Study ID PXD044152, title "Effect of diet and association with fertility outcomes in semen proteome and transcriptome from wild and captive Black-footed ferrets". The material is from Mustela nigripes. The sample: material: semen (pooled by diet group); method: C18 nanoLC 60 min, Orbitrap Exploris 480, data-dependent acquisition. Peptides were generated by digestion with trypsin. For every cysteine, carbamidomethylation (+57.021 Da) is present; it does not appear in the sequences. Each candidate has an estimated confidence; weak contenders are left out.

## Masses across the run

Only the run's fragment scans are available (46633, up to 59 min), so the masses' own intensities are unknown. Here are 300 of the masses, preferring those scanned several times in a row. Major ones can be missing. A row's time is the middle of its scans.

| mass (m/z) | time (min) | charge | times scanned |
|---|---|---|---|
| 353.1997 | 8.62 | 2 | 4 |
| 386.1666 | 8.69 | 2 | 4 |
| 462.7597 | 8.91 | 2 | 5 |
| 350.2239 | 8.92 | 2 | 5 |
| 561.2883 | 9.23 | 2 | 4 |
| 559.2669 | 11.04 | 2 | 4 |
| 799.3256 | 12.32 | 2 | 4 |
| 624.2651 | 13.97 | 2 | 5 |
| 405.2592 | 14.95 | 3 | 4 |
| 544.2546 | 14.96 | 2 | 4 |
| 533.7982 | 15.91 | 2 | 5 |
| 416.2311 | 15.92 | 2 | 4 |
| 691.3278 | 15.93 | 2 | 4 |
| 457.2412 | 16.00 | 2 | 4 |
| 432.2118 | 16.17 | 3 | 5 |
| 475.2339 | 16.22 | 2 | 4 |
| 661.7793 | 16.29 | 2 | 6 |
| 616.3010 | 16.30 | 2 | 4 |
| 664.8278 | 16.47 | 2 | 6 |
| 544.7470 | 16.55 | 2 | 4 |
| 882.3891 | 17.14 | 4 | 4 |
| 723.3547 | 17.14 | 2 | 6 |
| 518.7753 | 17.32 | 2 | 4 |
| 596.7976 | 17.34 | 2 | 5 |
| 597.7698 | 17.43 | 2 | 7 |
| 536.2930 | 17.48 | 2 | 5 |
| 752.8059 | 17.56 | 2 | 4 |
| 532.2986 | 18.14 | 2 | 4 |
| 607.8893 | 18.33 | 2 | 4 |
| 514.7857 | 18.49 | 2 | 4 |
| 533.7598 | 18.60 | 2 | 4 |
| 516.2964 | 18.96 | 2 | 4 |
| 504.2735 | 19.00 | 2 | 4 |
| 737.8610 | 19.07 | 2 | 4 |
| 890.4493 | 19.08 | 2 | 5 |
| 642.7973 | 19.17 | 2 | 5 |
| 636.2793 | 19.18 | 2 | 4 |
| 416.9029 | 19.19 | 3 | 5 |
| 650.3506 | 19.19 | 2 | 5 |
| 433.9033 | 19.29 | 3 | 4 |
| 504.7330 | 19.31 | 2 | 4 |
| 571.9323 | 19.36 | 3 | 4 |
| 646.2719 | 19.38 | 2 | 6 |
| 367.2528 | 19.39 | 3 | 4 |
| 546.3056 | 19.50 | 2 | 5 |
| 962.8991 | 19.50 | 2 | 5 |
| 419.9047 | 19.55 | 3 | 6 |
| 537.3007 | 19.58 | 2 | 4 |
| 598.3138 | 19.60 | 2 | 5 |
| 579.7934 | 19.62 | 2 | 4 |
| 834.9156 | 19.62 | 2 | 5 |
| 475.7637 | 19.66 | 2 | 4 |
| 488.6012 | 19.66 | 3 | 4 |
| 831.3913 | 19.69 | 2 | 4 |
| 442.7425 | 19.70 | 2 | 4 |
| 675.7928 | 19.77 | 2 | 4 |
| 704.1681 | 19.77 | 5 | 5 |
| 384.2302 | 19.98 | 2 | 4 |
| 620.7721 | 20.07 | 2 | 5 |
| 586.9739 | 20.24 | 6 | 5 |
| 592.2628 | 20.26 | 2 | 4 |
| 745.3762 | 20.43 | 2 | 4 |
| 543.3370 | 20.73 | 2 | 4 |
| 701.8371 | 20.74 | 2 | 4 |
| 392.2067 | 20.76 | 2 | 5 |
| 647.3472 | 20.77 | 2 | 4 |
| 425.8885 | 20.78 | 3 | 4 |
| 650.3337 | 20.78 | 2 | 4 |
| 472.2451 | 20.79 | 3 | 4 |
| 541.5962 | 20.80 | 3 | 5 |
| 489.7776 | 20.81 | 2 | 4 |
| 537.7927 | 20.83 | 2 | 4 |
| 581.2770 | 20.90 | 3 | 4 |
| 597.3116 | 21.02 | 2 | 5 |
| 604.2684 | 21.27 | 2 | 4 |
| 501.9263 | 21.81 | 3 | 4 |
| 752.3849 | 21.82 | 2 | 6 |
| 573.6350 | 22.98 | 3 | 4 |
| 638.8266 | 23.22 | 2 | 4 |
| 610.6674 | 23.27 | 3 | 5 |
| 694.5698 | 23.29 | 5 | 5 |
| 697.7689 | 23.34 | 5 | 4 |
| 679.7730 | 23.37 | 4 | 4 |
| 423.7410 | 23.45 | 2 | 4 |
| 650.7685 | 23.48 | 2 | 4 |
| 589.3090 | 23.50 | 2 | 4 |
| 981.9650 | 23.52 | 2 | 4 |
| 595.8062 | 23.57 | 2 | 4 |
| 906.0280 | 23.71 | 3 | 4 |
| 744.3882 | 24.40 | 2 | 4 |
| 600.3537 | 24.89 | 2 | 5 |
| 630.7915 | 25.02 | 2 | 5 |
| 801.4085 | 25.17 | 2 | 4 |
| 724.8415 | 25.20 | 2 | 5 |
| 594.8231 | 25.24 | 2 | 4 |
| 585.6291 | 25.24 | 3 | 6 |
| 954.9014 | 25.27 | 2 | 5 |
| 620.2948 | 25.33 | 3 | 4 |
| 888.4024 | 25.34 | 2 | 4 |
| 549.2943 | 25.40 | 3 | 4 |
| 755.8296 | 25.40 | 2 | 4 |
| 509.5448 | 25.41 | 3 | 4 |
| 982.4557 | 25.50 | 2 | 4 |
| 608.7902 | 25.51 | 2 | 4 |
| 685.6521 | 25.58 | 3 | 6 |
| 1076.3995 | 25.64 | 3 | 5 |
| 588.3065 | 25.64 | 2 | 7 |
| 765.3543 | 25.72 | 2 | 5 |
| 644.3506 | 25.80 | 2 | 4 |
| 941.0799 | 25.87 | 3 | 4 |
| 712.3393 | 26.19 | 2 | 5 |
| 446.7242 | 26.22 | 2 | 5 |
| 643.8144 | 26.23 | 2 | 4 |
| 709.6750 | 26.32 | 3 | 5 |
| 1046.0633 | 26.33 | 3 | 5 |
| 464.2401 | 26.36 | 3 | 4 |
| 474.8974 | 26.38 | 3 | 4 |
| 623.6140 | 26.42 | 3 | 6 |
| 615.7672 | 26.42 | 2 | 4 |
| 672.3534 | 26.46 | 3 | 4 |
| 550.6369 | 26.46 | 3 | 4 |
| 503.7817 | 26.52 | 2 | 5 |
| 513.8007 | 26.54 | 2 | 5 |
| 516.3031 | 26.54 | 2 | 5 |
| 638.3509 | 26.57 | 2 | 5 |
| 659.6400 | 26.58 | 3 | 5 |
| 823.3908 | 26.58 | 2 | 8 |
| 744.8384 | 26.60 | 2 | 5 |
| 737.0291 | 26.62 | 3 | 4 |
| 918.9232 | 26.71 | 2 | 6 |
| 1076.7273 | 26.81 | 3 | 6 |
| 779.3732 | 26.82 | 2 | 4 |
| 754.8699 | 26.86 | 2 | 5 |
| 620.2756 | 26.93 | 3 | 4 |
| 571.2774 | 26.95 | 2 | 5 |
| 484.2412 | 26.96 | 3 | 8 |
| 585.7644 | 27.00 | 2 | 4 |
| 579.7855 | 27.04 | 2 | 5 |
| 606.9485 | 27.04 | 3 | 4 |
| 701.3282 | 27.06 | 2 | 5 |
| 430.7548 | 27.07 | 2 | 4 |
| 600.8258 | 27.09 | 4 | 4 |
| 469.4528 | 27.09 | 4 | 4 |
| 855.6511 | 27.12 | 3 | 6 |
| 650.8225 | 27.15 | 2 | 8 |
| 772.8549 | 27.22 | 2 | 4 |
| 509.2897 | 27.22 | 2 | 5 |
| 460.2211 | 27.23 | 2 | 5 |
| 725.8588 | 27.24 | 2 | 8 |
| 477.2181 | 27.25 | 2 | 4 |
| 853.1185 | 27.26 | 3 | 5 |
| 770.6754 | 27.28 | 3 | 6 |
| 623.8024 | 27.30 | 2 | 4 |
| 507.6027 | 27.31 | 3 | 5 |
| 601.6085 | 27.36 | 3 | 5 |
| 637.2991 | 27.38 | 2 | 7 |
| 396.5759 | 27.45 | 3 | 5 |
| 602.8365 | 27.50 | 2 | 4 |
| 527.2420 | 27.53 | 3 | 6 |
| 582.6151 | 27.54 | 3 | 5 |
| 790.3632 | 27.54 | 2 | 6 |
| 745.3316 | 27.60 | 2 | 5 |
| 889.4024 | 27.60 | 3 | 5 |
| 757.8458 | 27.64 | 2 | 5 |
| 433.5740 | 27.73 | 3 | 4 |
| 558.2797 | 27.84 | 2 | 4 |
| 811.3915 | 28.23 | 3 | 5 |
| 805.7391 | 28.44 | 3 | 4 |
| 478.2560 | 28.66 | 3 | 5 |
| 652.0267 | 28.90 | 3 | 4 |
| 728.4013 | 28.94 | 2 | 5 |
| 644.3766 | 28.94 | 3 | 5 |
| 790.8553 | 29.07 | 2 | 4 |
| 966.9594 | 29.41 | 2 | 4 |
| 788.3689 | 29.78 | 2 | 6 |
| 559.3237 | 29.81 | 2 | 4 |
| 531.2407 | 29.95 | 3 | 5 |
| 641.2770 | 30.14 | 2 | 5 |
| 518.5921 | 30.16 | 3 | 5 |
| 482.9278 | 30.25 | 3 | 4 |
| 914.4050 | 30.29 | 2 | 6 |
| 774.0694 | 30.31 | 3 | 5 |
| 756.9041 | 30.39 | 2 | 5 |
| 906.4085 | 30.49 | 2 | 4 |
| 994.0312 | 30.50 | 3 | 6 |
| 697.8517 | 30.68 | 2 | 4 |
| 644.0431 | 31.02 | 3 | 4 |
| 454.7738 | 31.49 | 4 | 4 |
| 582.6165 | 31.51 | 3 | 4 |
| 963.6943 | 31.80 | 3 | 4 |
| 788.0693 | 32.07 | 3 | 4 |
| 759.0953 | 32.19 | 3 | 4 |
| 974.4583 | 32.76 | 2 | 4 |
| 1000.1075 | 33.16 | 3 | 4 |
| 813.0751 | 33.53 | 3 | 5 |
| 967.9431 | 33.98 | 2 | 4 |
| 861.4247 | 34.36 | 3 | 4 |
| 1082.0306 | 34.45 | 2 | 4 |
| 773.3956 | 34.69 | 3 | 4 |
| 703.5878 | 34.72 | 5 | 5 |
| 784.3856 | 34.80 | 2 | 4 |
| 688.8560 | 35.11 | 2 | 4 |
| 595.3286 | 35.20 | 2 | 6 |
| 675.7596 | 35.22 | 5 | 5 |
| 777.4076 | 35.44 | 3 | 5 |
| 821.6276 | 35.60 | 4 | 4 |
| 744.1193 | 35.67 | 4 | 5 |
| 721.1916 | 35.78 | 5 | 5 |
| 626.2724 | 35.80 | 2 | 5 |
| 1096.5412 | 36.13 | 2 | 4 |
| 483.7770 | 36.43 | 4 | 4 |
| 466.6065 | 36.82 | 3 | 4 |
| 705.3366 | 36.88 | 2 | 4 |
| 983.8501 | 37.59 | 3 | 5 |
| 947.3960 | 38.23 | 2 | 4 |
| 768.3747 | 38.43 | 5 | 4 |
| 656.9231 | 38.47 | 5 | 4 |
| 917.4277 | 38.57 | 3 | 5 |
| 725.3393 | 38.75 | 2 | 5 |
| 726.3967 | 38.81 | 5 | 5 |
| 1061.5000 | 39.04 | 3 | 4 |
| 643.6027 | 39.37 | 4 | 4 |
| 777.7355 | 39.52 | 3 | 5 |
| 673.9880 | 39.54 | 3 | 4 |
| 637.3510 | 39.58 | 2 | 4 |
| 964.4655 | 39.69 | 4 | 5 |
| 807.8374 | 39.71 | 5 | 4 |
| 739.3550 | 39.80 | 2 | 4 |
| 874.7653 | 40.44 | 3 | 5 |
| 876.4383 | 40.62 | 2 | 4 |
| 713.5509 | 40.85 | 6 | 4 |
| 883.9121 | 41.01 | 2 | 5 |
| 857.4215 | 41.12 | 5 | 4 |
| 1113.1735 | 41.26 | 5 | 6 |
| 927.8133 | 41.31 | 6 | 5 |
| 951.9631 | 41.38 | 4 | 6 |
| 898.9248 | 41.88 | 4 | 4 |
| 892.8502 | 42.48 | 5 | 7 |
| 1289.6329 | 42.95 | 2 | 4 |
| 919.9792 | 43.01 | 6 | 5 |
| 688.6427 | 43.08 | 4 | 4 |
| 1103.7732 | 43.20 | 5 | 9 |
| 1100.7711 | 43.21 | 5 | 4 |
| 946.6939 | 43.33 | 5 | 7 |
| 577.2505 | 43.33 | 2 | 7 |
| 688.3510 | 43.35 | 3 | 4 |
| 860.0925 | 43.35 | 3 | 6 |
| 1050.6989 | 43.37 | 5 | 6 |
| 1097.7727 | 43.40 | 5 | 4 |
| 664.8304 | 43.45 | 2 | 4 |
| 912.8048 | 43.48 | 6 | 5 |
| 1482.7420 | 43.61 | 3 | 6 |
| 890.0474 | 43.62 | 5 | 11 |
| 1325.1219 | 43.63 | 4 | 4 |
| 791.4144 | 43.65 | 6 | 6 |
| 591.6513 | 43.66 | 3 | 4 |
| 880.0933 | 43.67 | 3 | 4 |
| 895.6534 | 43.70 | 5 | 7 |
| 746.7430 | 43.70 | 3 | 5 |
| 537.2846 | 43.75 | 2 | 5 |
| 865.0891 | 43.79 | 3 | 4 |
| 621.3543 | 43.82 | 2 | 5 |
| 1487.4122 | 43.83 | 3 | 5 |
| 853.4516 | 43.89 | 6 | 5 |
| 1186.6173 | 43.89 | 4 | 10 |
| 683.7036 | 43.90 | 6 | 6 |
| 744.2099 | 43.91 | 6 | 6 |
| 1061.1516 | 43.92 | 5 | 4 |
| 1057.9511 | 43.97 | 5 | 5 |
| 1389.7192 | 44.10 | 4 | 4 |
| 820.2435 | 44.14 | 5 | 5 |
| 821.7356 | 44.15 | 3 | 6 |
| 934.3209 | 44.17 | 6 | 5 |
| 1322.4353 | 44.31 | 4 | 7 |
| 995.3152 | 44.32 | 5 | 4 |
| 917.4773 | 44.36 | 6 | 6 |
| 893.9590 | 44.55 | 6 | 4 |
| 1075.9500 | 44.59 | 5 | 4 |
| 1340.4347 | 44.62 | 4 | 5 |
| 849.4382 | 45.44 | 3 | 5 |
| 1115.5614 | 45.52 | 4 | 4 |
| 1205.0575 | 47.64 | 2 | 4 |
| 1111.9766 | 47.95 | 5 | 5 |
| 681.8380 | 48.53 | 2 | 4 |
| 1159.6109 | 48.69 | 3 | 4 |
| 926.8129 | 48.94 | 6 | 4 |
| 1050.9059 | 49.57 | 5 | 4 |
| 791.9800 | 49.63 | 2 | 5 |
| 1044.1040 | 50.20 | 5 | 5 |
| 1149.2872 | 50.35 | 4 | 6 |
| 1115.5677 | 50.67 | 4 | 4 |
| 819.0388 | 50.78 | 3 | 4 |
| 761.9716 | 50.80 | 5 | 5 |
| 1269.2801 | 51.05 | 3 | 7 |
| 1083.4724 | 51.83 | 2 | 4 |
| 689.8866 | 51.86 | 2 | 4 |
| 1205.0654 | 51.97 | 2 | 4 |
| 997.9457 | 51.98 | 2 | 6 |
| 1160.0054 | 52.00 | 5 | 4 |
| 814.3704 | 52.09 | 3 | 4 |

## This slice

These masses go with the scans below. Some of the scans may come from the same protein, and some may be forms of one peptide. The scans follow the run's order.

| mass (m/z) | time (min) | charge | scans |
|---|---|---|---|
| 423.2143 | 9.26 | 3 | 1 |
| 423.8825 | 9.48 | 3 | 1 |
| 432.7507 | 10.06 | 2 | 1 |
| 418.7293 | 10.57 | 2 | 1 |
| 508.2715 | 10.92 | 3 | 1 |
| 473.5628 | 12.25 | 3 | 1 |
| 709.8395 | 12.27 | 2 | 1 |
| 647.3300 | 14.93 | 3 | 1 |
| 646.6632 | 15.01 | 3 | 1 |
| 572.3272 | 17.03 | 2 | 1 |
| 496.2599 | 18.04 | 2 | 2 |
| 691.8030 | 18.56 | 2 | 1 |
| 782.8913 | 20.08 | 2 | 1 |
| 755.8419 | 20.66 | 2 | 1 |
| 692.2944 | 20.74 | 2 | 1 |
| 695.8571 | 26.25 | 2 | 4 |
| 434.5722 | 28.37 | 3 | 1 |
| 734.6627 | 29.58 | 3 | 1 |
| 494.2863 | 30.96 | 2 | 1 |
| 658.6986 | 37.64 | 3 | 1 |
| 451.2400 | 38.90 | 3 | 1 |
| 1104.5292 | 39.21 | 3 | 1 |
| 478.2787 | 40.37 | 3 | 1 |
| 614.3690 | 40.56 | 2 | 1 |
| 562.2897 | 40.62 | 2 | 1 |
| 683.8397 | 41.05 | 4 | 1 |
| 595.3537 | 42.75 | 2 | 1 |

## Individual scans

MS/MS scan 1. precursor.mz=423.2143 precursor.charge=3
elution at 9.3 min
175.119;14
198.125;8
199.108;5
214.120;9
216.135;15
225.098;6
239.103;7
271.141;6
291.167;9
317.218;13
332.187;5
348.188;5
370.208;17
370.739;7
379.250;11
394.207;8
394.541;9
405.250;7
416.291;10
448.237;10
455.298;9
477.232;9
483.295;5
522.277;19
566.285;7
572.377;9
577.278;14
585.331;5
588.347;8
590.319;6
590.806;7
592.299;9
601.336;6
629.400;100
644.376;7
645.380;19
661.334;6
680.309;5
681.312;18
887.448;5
Ranked matches: {"SHRPNVELCR": "99%"}
Marked peaks: 175.119 (y1), 225.098 (b2), 394.207 (y9+++), 394.541 (y9+++ isotope), 448.237 (y3), 522.277 (y8++), 577.278 (y4), 590.806 (y9++), 592.299 (b5), 887.448 (y7)

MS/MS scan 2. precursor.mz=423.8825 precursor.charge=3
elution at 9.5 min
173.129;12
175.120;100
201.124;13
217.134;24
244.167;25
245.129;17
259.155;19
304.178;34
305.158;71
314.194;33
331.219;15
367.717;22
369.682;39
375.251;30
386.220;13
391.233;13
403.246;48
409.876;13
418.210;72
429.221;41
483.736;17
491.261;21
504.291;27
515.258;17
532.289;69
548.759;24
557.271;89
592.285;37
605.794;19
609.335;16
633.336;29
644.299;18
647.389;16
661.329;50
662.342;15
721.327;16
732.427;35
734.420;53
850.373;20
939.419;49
Ranked matches: {"RFVEEYDRR": "99%"}
Marked peaks: 175.120 (y1), 304.178 (b2), 305.158 (y4++), 314.194 (y2-NH3), 331.219 (y2), 369.682 (y5++), 375.251 (a3), 386.220 (b3-NH3), 403.246 (b3), 418.210 (prec-NH3+++), 429.221 (y3-NH3), 483.736 (y7++), 504.291 (a4), 515.258 (b4-NH3), 532.289 (b4), 548.759 (y8-NH3++), 557.271 (y8++), 592.285 (y4-NH3), 633.336 (a5), 644.299 (b5-NH3), 661.329 (b5), 721.327 (y5-NH3), 850.373 (y6-NH3), 939.419 (b7)

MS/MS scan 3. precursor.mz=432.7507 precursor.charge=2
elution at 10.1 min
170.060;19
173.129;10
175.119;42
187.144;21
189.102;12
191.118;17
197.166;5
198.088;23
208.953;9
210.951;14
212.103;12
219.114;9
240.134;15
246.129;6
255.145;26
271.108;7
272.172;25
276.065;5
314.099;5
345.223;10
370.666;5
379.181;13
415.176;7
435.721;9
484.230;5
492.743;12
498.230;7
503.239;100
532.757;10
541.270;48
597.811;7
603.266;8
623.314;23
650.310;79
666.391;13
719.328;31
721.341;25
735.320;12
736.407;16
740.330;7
Ranked matches: {"KLYDVAR": "90%"}
Marked peaks: 175.119 (y1), 345.223 (y3), 623.314 (y5), 736.407 (y6)

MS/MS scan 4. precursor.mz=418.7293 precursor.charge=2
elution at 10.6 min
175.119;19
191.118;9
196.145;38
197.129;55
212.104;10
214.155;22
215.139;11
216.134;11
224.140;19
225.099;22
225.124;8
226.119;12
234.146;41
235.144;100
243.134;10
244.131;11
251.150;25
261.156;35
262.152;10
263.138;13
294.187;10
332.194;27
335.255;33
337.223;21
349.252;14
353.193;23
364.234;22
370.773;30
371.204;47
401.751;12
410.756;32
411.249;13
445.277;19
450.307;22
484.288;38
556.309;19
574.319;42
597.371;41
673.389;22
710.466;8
Ranked matches: {"YVELANK": "99%"}
Marked peaks: 235.144 (a2), 244.131 (y2-NH3), 261.156 (y2), 263.138 (b2), 332.194 (y3), 445.277 (y4), 556.309 (y5-H2O), 574.319 (y5), 673.389 (y6)

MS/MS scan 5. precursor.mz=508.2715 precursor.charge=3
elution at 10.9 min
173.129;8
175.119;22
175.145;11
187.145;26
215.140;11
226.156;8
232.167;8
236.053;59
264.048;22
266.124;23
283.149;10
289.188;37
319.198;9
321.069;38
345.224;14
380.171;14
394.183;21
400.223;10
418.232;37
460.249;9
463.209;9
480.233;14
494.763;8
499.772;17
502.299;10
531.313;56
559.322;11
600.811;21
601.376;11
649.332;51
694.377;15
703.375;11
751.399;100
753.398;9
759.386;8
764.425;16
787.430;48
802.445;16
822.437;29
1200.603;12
Ranked matches: {"KPPPDSHYVEVVR": "99%"}
Marked peaks: 175.119 (y1), 226.156 (b2), 494.763 (y8++), 502.299 (y4), 600.811 (y10++), 601.376 (y5), 649.332 (y11++), 759.386 (b7), 764.425 (y6), 1200.603 (y10)

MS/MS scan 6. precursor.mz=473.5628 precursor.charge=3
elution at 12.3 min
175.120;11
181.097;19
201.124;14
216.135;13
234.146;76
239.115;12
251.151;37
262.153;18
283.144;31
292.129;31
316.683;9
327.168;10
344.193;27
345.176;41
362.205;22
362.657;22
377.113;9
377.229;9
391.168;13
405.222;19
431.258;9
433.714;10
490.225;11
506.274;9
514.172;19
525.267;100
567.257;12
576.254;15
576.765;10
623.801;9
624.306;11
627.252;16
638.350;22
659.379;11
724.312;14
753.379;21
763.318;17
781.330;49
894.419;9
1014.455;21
Ranked matches: {"GPLHTCDIYQSK": "99%"}
Marked peaks: 216.135 (y2-H2O), 234.146 (y2), 239.115 (HT internal), 251.151 (LH internal), 292.129 (YQ internal), 344.193 (y3-H2O), 345.176 (y3-NH3), 362.205 (y3), 377.113 (TCD internal), 377.229 (a4), 391.168 (b7++), 405.222 (b4), 506.274 (b5), 514.172 (HTCD internal), 525.267 (y4), 567.257 (y9-H2O++), 576.254 (y9++), 623.801 (y10-H2O++), 624.306 (y10-H2O++ isotope), 638.350 (y5), 724.312 (PLHTCD internal), 753.379 (y6), 763.318 (b7-H2O), 781.330 (b7), 894.419 (b8), 1014.455 (y8)

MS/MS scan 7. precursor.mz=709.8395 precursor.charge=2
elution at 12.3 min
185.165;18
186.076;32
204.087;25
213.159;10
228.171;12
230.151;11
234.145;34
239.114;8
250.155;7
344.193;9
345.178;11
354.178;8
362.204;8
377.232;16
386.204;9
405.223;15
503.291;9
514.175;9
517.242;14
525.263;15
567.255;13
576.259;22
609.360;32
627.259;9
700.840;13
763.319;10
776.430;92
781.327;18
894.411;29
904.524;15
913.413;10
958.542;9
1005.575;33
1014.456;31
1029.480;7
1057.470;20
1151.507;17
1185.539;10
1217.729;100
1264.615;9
Same neutral mass as scan 6, at another charge and at about the same time. The peaks in common include that scan's b4, b7, b8, y2, y3, y4, y8 and y9++.
Ranked matches: {"GPLHTCDIYQSK": "99%"}
Marked peaks: 234.145 (y2), 250.155 (b3-H2O), 344.193 (y3-H2O), 345.178 (y3-NH3), 362.204 (y3), 377.232 (a4), 405.223 (b4), 525.263 (y4), 567.255 (y9-H2O++), 576.259 (y9++), 700.840 (prec-H2O++), 763.319 (b7-H2O), 781.327 (b7), 894.411 (b8), 913.413 (y7), 1014.456 (y8), 1029.480 (a9), 1057.470 (b9), 1151.507 (y9), 1185.539 (b10), 1264.615 (y10)

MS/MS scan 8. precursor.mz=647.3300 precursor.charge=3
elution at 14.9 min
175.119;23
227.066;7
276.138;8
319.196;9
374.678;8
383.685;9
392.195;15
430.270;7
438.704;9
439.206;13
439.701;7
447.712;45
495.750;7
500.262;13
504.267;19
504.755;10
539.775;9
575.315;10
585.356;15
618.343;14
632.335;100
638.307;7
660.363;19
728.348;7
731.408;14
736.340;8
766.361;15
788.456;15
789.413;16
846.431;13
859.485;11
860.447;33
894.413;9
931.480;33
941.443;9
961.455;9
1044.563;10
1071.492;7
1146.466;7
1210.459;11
Ranked matches: {"QRHESQQLAAETEALAR at M+2": "99%"}
Marked peaks: 175.119 (y1), 276.138 (b4++), 374.678 (b6-H2O++), 383.685 (b6++), 430.270 (y4), 438.704 (b7-H2O++), 439.206 (b7-NH3++), 447.712 (b7++), 495.750 (b8-NH3++), 539.775 (b9++), 638.307 (b5), 660.363 (y6), 766.361 (b6), 789.413 (y7), 860.447 (y8), 894.413 (b7), 931.480 (y9), 1044.563 (y10)

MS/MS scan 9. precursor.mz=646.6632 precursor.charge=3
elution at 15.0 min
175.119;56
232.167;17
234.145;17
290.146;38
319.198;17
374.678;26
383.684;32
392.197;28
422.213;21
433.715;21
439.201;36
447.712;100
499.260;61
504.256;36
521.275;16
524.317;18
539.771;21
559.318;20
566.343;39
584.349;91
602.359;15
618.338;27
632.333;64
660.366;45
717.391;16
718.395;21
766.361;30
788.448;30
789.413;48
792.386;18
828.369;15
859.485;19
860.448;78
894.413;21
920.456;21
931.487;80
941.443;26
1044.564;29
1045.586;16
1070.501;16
Ranked matches: {"QRHESQQLAAETEALAR": "99%"}
Marked peaks: 175.119 (y1), 374.678 (b6-H2O++), 383.684 (b6++), 422.213 (y8-NH3++), 439.201 (b7-NH3++), 447.712 (b7++), 504.256 (b8++), 539.771 (b9++), 559.318 (y5), 660.366 (y6), 766.361 (b6), 789.413 (y7), 860.448 (y8), 894.413 (b7), 931.487 (y9), 1044.564 (y10)

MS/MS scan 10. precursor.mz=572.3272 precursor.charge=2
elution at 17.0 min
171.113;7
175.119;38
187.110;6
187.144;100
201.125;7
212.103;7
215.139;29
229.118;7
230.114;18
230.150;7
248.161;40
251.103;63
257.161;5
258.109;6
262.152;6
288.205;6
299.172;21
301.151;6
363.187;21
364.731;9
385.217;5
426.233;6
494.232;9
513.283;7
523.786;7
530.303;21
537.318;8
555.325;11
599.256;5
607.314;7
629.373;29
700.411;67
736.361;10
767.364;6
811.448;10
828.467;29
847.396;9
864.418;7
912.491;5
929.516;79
Ranked matches: {"TITQAVNQIR": "99%"}
Marked peaks: 171.113 (AV internal), 175.119 (y1), 187.144 (a2), 212.103 (TQ-H2O internal), 215.139 (b2), 230.114 (TQ internal), 288.205 (y2), 299.172 (QAV internal), 301.151 (TQA internal), 426.233 (b4-H2O), 513.283 (y4-NH3), 530.303 (y4), 629.373 (y5), 700.411 (y6), 811.448 (y7-NH3), 828.467 (y7), 912.491 (y8-NH3), 929.516 (y8)

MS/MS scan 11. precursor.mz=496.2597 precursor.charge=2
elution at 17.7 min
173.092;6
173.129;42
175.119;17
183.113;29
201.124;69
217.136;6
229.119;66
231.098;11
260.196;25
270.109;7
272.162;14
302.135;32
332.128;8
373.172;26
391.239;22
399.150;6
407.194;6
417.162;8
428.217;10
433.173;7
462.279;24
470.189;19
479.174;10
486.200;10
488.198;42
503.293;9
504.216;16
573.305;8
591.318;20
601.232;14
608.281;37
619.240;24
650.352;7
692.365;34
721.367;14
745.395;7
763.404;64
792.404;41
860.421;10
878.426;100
Ranked matches: {"IDATEAMIK": "99%"}
Marked peaks: 173.092 (AT internal), 201.124 (a2), 229.119 (b2), 231.098 (TE internal), 260.196 (y2), 272.162 (a3), 302.135 (ATE internal), 332.128 (EAM internal), 373.172 (ATEA internal), 391.239 (y3), 417.162 (DATE internal), 433.173 (TEAM internal), 462.279 (y4), 573.305 (y5-H2O), 591.318 (y5), 692.365 (y6), 745.395 (y7-H2O), 763.404 (y7), 860.421 (y8-H2O), 878.426 (y8)

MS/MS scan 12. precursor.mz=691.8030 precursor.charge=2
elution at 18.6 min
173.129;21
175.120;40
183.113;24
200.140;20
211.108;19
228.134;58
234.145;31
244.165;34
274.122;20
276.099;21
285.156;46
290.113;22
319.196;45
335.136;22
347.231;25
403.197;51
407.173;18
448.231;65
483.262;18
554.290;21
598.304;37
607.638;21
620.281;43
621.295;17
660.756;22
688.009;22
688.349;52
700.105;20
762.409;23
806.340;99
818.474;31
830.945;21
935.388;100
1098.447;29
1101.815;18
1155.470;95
Ranked matches: {"LNGYEDAGDSWR": "99%"}
Marked peaks: 175.120 (y1), 200.140 (a2), 211.108 (b2-NH3), 228.134 (b2), 285.156 (b3), 335.136 (NGY internal), 448.231 (y3), 620.281 (y5), 806.340 (y7), 935.388 (b9), 1098.447 (y9), 1155.470 (y10)

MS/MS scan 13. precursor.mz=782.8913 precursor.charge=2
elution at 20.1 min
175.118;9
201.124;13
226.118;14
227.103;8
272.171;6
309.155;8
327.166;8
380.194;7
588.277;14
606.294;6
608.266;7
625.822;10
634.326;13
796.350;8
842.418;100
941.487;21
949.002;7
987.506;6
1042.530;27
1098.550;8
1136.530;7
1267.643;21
Ranked matches: {"EPAPQTVPACELPR": "99%"}
Marked peaks: 175.118 (y1), 201.124 (TV internal), 226.118 (PQ internal), 227.103 (b2), 272.171 (y2), 309.155 (PQT-H2O internal), 327.166 (PQT internal), 634.326 (y11++), 842.418 (y7), 941.487 (y8), 1042.530 (y9), 1267.643 (y11)

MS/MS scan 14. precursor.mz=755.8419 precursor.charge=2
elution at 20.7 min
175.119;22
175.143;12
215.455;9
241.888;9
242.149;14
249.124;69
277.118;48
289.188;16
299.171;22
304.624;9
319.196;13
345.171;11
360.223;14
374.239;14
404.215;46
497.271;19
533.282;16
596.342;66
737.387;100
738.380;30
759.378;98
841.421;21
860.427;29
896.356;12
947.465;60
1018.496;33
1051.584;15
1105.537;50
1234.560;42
Ranked matches: {"FEESASTPETWAR": "99%"}
Marked peaks: 175.119 (y1), 249.124 (a2), 277.118 (b2), 533.282 (y4), 759.378 (y6), 860.427 (y7), 947.465 (y8), 1018.496 (y9), 1105.537 (y10), 1234.560 (y11)

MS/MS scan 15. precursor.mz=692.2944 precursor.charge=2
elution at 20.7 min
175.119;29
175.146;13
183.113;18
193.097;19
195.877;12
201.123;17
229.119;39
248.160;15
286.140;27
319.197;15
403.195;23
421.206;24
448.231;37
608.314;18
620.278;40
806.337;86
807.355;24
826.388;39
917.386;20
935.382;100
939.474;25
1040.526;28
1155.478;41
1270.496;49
Compared with scan 12, this peptide measures about 0.98 Da heavier. Shared peaks include that scan's y1, y3, y5, y7 and y10. Moved by the same mass: that scan's b2 to 229.119, b3 to 286.140.
Ranked matches: {"LN[Deamidated]GYEDAGDSWR": "99%"}
Marked peaks: 175.119 (y1), 201.123 (a2), 229.119 (b2), 286.140 (b3), 448.231 (y3), 620.278 (y5), 806.337 (y7), 917.386 (y8-H2O), 935.382 (y8), 1155.478 (y10), 1270.496 (y11)

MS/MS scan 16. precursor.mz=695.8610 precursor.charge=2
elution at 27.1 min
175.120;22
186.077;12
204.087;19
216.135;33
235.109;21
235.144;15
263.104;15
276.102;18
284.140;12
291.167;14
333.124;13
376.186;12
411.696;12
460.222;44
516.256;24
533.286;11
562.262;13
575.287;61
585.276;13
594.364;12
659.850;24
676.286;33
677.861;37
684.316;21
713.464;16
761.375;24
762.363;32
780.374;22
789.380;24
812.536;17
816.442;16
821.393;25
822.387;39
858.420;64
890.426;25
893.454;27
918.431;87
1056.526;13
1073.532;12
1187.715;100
Ranked matches: {"LGFSKPWPEAMK": "90%"}
Marked peaks: 460.222 (y4-H2O), 575.287 (y5), 816.442 (b7), 858.420 (y7), 1056.526 (y9-NH3)

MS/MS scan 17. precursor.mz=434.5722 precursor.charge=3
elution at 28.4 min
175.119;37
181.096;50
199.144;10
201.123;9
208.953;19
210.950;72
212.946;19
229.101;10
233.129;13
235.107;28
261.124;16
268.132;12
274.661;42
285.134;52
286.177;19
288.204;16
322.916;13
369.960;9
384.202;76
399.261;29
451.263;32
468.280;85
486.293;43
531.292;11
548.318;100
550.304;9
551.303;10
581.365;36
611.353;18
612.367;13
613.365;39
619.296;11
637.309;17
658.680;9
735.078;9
Ranked matches: {"FHVPSSVPYIR": "99%"}
Marked peaks: 175.119 (y1), 274.661 (y4++), 285.134 (b2), 288.204 (y2), 384.202 (b3), 451.263 (y3), 531.292 (y4-NH3), 548.318 (y4), 637.309 (b6-H2O)

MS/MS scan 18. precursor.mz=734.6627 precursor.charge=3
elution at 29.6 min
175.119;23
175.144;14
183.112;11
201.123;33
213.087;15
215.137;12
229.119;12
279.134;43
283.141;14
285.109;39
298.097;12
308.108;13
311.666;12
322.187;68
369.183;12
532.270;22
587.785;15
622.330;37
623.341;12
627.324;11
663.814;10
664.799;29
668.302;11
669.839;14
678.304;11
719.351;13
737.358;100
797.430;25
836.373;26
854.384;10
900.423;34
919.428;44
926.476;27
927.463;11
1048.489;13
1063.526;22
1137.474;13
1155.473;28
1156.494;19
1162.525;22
Ranked matches: {"EVVCHASAWDFYN[Deamidated]GKDFR": "99%"}
Marked peaks: 175.119 (y1), 201.123 (a2), 229.119 (b2), 298.097 (CH internal), 311.666 (y5++), 322.187 (y2), 369.183 (y6++), 622.330 (y5), 678.304 (b6-H2O), 719.351 (y6-H2O), 737.358 (y6), 836.373 (b8-H2O), 854.384 (b8), 900.423 (y7), 1137.474 (b10-H2O), 1162.525 (y9)

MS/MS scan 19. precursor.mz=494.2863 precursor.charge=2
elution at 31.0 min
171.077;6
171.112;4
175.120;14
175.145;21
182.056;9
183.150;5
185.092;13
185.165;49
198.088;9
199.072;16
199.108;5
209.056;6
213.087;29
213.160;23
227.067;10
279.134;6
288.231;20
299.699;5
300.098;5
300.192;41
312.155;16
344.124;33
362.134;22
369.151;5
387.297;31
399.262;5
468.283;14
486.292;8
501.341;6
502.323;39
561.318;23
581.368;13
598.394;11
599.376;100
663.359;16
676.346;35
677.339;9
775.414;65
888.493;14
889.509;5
Ranked matches: {"VLVDCILR": "99%"}
Marked peaks: 175.120 (y1), 185.165 (a2), 213.160 (b2), 561.318 (y4), 676.346 (y5), 775.414 (y6), 888.493 (y7)

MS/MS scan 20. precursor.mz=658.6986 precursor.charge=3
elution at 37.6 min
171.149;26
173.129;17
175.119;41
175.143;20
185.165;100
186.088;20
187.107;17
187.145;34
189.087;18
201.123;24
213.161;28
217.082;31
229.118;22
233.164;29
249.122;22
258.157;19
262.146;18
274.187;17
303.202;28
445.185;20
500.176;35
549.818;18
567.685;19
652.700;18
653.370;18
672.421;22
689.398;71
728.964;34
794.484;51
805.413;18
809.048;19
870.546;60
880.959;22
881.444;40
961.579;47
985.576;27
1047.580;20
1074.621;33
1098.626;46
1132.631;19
Ranked matches: no reliable match

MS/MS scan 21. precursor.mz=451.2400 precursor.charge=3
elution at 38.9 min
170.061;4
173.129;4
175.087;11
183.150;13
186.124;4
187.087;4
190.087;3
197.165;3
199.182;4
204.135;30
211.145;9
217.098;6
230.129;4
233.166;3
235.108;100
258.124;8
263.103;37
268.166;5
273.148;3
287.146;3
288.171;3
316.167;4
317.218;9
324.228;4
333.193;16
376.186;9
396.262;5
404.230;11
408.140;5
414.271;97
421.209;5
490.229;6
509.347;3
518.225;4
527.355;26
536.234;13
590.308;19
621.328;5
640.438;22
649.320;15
Ranked matches: {"KYEDLLWAWK": "99%"}
Marked peaks: 287.146 (y4-NH3++), 316.167 (y2-NH3), 333.193 (y2), 404.230 (y3), 421.209 (b3), 518.225 (b4-H2O), 536.234 (b4), 590.308 (y4), 621.328 (a5), 649.320 (b5)
Further peaks fit a co-eluting peptide: DFLIPIGK (2+), giving 204.135 (y2), 263.103 (b2), 317.218 (y3), 376.186 (b3), 414.271 (y4), 527.355 (y5), 640.438 (y6)

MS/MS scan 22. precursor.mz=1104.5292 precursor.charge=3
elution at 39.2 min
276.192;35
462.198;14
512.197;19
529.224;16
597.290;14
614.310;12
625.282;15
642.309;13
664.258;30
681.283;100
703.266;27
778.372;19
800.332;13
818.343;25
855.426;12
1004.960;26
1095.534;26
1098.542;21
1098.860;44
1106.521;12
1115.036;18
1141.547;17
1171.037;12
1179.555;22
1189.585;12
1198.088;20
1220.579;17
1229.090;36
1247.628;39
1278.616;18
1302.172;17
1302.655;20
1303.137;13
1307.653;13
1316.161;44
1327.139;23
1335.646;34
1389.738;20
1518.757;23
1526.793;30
Ranked matches: no confident match

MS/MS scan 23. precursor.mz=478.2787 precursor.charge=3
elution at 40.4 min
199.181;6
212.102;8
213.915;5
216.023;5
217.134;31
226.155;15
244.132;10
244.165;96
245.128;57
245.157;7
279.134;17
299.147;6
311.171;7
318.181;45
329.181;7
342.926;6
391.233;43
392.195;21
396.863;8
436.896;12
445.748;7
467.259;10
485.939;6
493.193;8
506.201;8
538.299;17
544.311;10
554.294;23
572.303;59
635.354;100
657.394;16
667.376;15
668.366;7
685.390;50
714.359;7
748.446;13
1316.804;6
Ranked matches: {"DKVGTAILPFFPK": "99%"}
Marked peaks: 217.134 (PF-CO internal), 226.155 (y2-H2O), 244.132 (b2), 244.165 (y2), 245.128 (PF internal), 318.181 (y5++), 329.181 (VGTA internal), 391.233 (y3), 392.195 (PFF internal), 538.299 (y4), 544.311 (a6), 554.294 (b6-H2O), 572.303 (b6), 635.354 (y5), 657.394 (a7), 667.376 (b7-H2O), 668.366 (b7-NH3), 685.390 (b7), 748.446 (y6)

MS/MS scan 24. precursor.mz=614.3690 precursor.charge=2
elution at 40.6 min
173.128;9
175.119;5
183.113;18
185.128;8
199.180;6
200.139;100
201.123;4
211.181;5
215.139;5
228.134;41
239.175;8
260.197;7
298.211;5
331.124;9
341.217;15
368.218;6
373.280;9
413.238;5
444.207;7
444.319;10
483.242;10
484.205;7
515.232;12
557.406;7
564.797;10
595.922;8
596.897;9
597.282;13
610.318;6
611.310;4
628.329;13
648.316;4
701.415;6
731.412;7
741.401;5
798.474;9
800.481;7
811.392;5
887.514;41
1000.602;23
Ranked matches: {"NLISQDIALLK": "99%"}
Marked peaks: 173.128 (IS-CO internal), 183.113 (IS-H2O internal), 185.128 (IA internal), 200.139 (a2), 201.123 (IS internal), 228.134 (b2), 260.197 (y2), 298.211 (IAL internal), 331.124 (SQD internal), 341.217 (b3), 373.280 (y3), 413.238 (DIAL internal), 444.207 (ISQD internal), 444.319 (y4), 557.406 (y5), 800.481 (y7), 887.514 (y8), 1000.602 (y9)

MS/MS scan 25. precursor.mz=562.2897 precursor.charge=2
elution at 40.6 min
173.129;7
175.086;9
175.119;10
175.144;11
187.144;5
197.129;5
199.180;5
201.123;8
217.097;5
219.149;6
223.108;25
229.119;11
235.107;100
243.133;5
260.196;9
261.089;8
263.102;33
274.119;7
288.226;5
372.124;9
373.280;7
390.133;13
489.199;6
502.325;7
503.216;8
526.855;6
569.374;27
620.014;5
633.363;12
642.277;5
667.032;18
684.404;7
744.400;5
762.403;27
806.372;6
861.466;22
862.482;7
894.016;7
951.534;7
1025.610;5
Ranked matches: {"DFVEMELLK": "99%"}
Marked peaks: 201.123 (VE-CO internal), 229.119 (VE internal), 235.107 (a2), 243.133 (EL internal), 260.196 (y2), 261.089 (EM internal), 263.102 (b2), 372.124 (EME-H2O internal), 373.280 (y3), 390.133 (EME internal), 489.199 (VEME internal), 502.325 (y4), 503.216 (EMEL internal), 633.363 (y5), 744.400 (y6-H2O), 762.403 (y6), 861.466 (y7)

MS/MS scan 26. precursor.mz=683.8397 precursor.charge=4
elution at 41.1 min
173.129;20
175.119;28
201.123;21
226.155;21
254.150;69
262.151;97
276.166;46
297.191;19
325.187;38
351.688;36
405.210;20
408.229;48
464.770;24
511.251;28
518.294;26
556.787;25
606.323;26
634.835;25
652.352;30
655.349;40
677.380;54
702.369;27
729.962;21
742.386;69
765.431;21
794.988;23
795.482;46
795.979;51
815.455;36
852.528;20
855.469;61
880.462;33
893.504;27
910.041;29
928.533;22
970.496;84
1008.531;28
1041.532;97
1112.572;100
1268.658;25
Ranked matches: {"HLHSINLLSSESGGYEQDINFLMK": "90%"}
Marked peaks: 351.688 (b6++), 408.229 (b7++), 464.770 (b8++), 652.352 (y5), 702.369 (b6), 765.431 (y6), 815.455 (b7), 880.462 (y7), 928.533 (b8), 1008.531 (y8)

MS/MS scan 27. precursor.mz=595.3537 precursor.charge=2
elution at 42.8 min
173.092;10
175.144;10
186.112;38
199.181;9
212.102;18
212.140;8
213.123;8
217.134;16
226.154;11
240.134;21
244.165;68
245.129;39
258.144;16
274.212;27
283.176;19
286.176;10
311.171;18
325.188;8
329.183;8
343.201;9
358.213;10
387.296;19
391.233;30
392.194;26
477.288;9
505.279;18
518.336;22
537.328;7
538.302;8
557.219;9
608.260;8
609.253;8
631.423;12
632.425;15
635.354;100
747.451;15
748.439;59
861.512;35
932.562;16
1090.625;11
Relative to scan 23, the neutral mass is about 243.12 Da lighter. The peaks in common include that scan's y2, y3, y4, y5 and y6. Shifted by that mass: scan 23's b6 to 329.183 (b4 here).
Ranked matches: {"VGTAILPFFPK": "99%"}
Marked peaks: 173.092 (TA internal), 217.134 (PF-CO internal), 226.154 (y2-H2O), 240.134 (b3-H2O), 244.165 (y2), 245.129 (PF internal), 258.144 (b3), 286.176 (TAI internal), 311.171 (b4-H2O), 329.183 (b4), 358.213 (LPF internal), 391.233 (y3), 392.194 (PFF internal), 505.279 (LPFF internal), 538.302 (y4), 635.354 (y5), 748.439 (y6), 932.562 (y8), 1090.625 (y10)

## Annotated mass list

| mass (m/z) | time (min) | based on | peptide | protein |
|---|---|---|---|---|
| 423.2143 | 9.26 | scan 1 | SHRPNVELCR | TEKT4 |
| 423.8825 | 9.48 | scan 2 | RFVEEYDRR | ACE |
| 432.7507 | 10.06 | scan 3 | KLYDVAR | TEKT4 |
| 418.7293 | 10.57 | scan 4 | YVELANK | ACE |
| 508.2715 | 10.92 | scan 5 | KPPPDSHYVEVVR | Glutathione S-transferase (A0A8U0RM27) |
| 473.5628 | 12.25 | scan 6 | GPLHTCDIYQSK | ACE |
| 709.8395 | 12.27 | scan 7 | GPLHTCDIYQSK | ACE |
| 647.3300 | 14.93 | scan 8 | QRHESQQLAAETEALAR at M+2 | TEKT4 |
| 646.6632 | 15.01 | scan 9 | QRHESQQLAAETEALAR | TEKT4 |
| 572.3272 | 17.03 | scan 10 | TITQAVNQIR | TEKT4 |
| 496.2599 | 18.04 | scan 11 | IDATEAMIK | ACE |
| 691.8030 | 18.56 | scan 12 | LNGYEDAGDSWR | ACE |
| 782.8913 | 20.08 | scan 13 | EPAPQTVPACELPR | TEKT4 |
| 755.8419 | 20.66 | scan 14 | FEESASTPETWAR | TEKT4 |
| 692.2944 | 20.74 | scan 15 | LN[Deamidated]GYEDAGDSWR | ACE |
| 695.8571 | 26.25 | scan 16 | LGFSKPWPEAMK | ACE |
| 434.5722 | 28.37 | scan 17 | FHVPSSVPYIR | ACE |
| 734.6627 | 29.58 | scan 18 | EVVCHASAWDFYN[Deamidated]GKDFR | ACE |
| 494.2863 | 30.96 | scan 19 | VLVDCILR | TEKT4 |
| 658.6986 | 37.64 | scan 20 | unassigned | - |
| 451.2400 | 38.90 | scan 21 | KYEDLLWAWK | ACE |
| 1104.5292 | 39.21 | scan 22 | unassigned | - |
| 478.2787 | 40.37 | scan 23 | DKVGTAILPFFPK | ACE |
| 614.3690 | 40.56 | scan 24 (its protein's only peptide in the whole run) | NLISQDIALLK | tryptase (A0A8U0MZD8) (rests on one peptide) |
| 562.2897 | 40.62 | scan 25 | DFVEMELLK | TEKT4 |
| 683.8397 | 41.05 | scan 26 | HLHSINLLSSESGGYEQDINFLMK | ACE |
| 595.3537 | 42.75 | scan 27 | VGTAILPFFPK | ACE |

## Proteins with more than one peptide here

- Scans 1, 3, 8, 9, 10, 13, 14, 19 and 25: 8 peptides of Tektin (TEKT4, M3YWS4, Mustela putorius). These scans cover residues 11-31, 77-93, 170-178, 193-202, 247-259, 280-287 and 361-370 of its 447 residues.
- Scans 2, 4, 6, 7, 11, 12, 15, 16, 17, 18, 21, 23, 26 and 27: 12 peptides of Angiotensin-converting enzyme (ACE, A0A8U0S5N9, Mustela putorius). These scans cover residues 658-666, 786-795, 799-818, 822-833, 911-919, 961-978, 1038-1061, 1124-1134, 1157-1168 and 1180-1191 of its 1313 residues.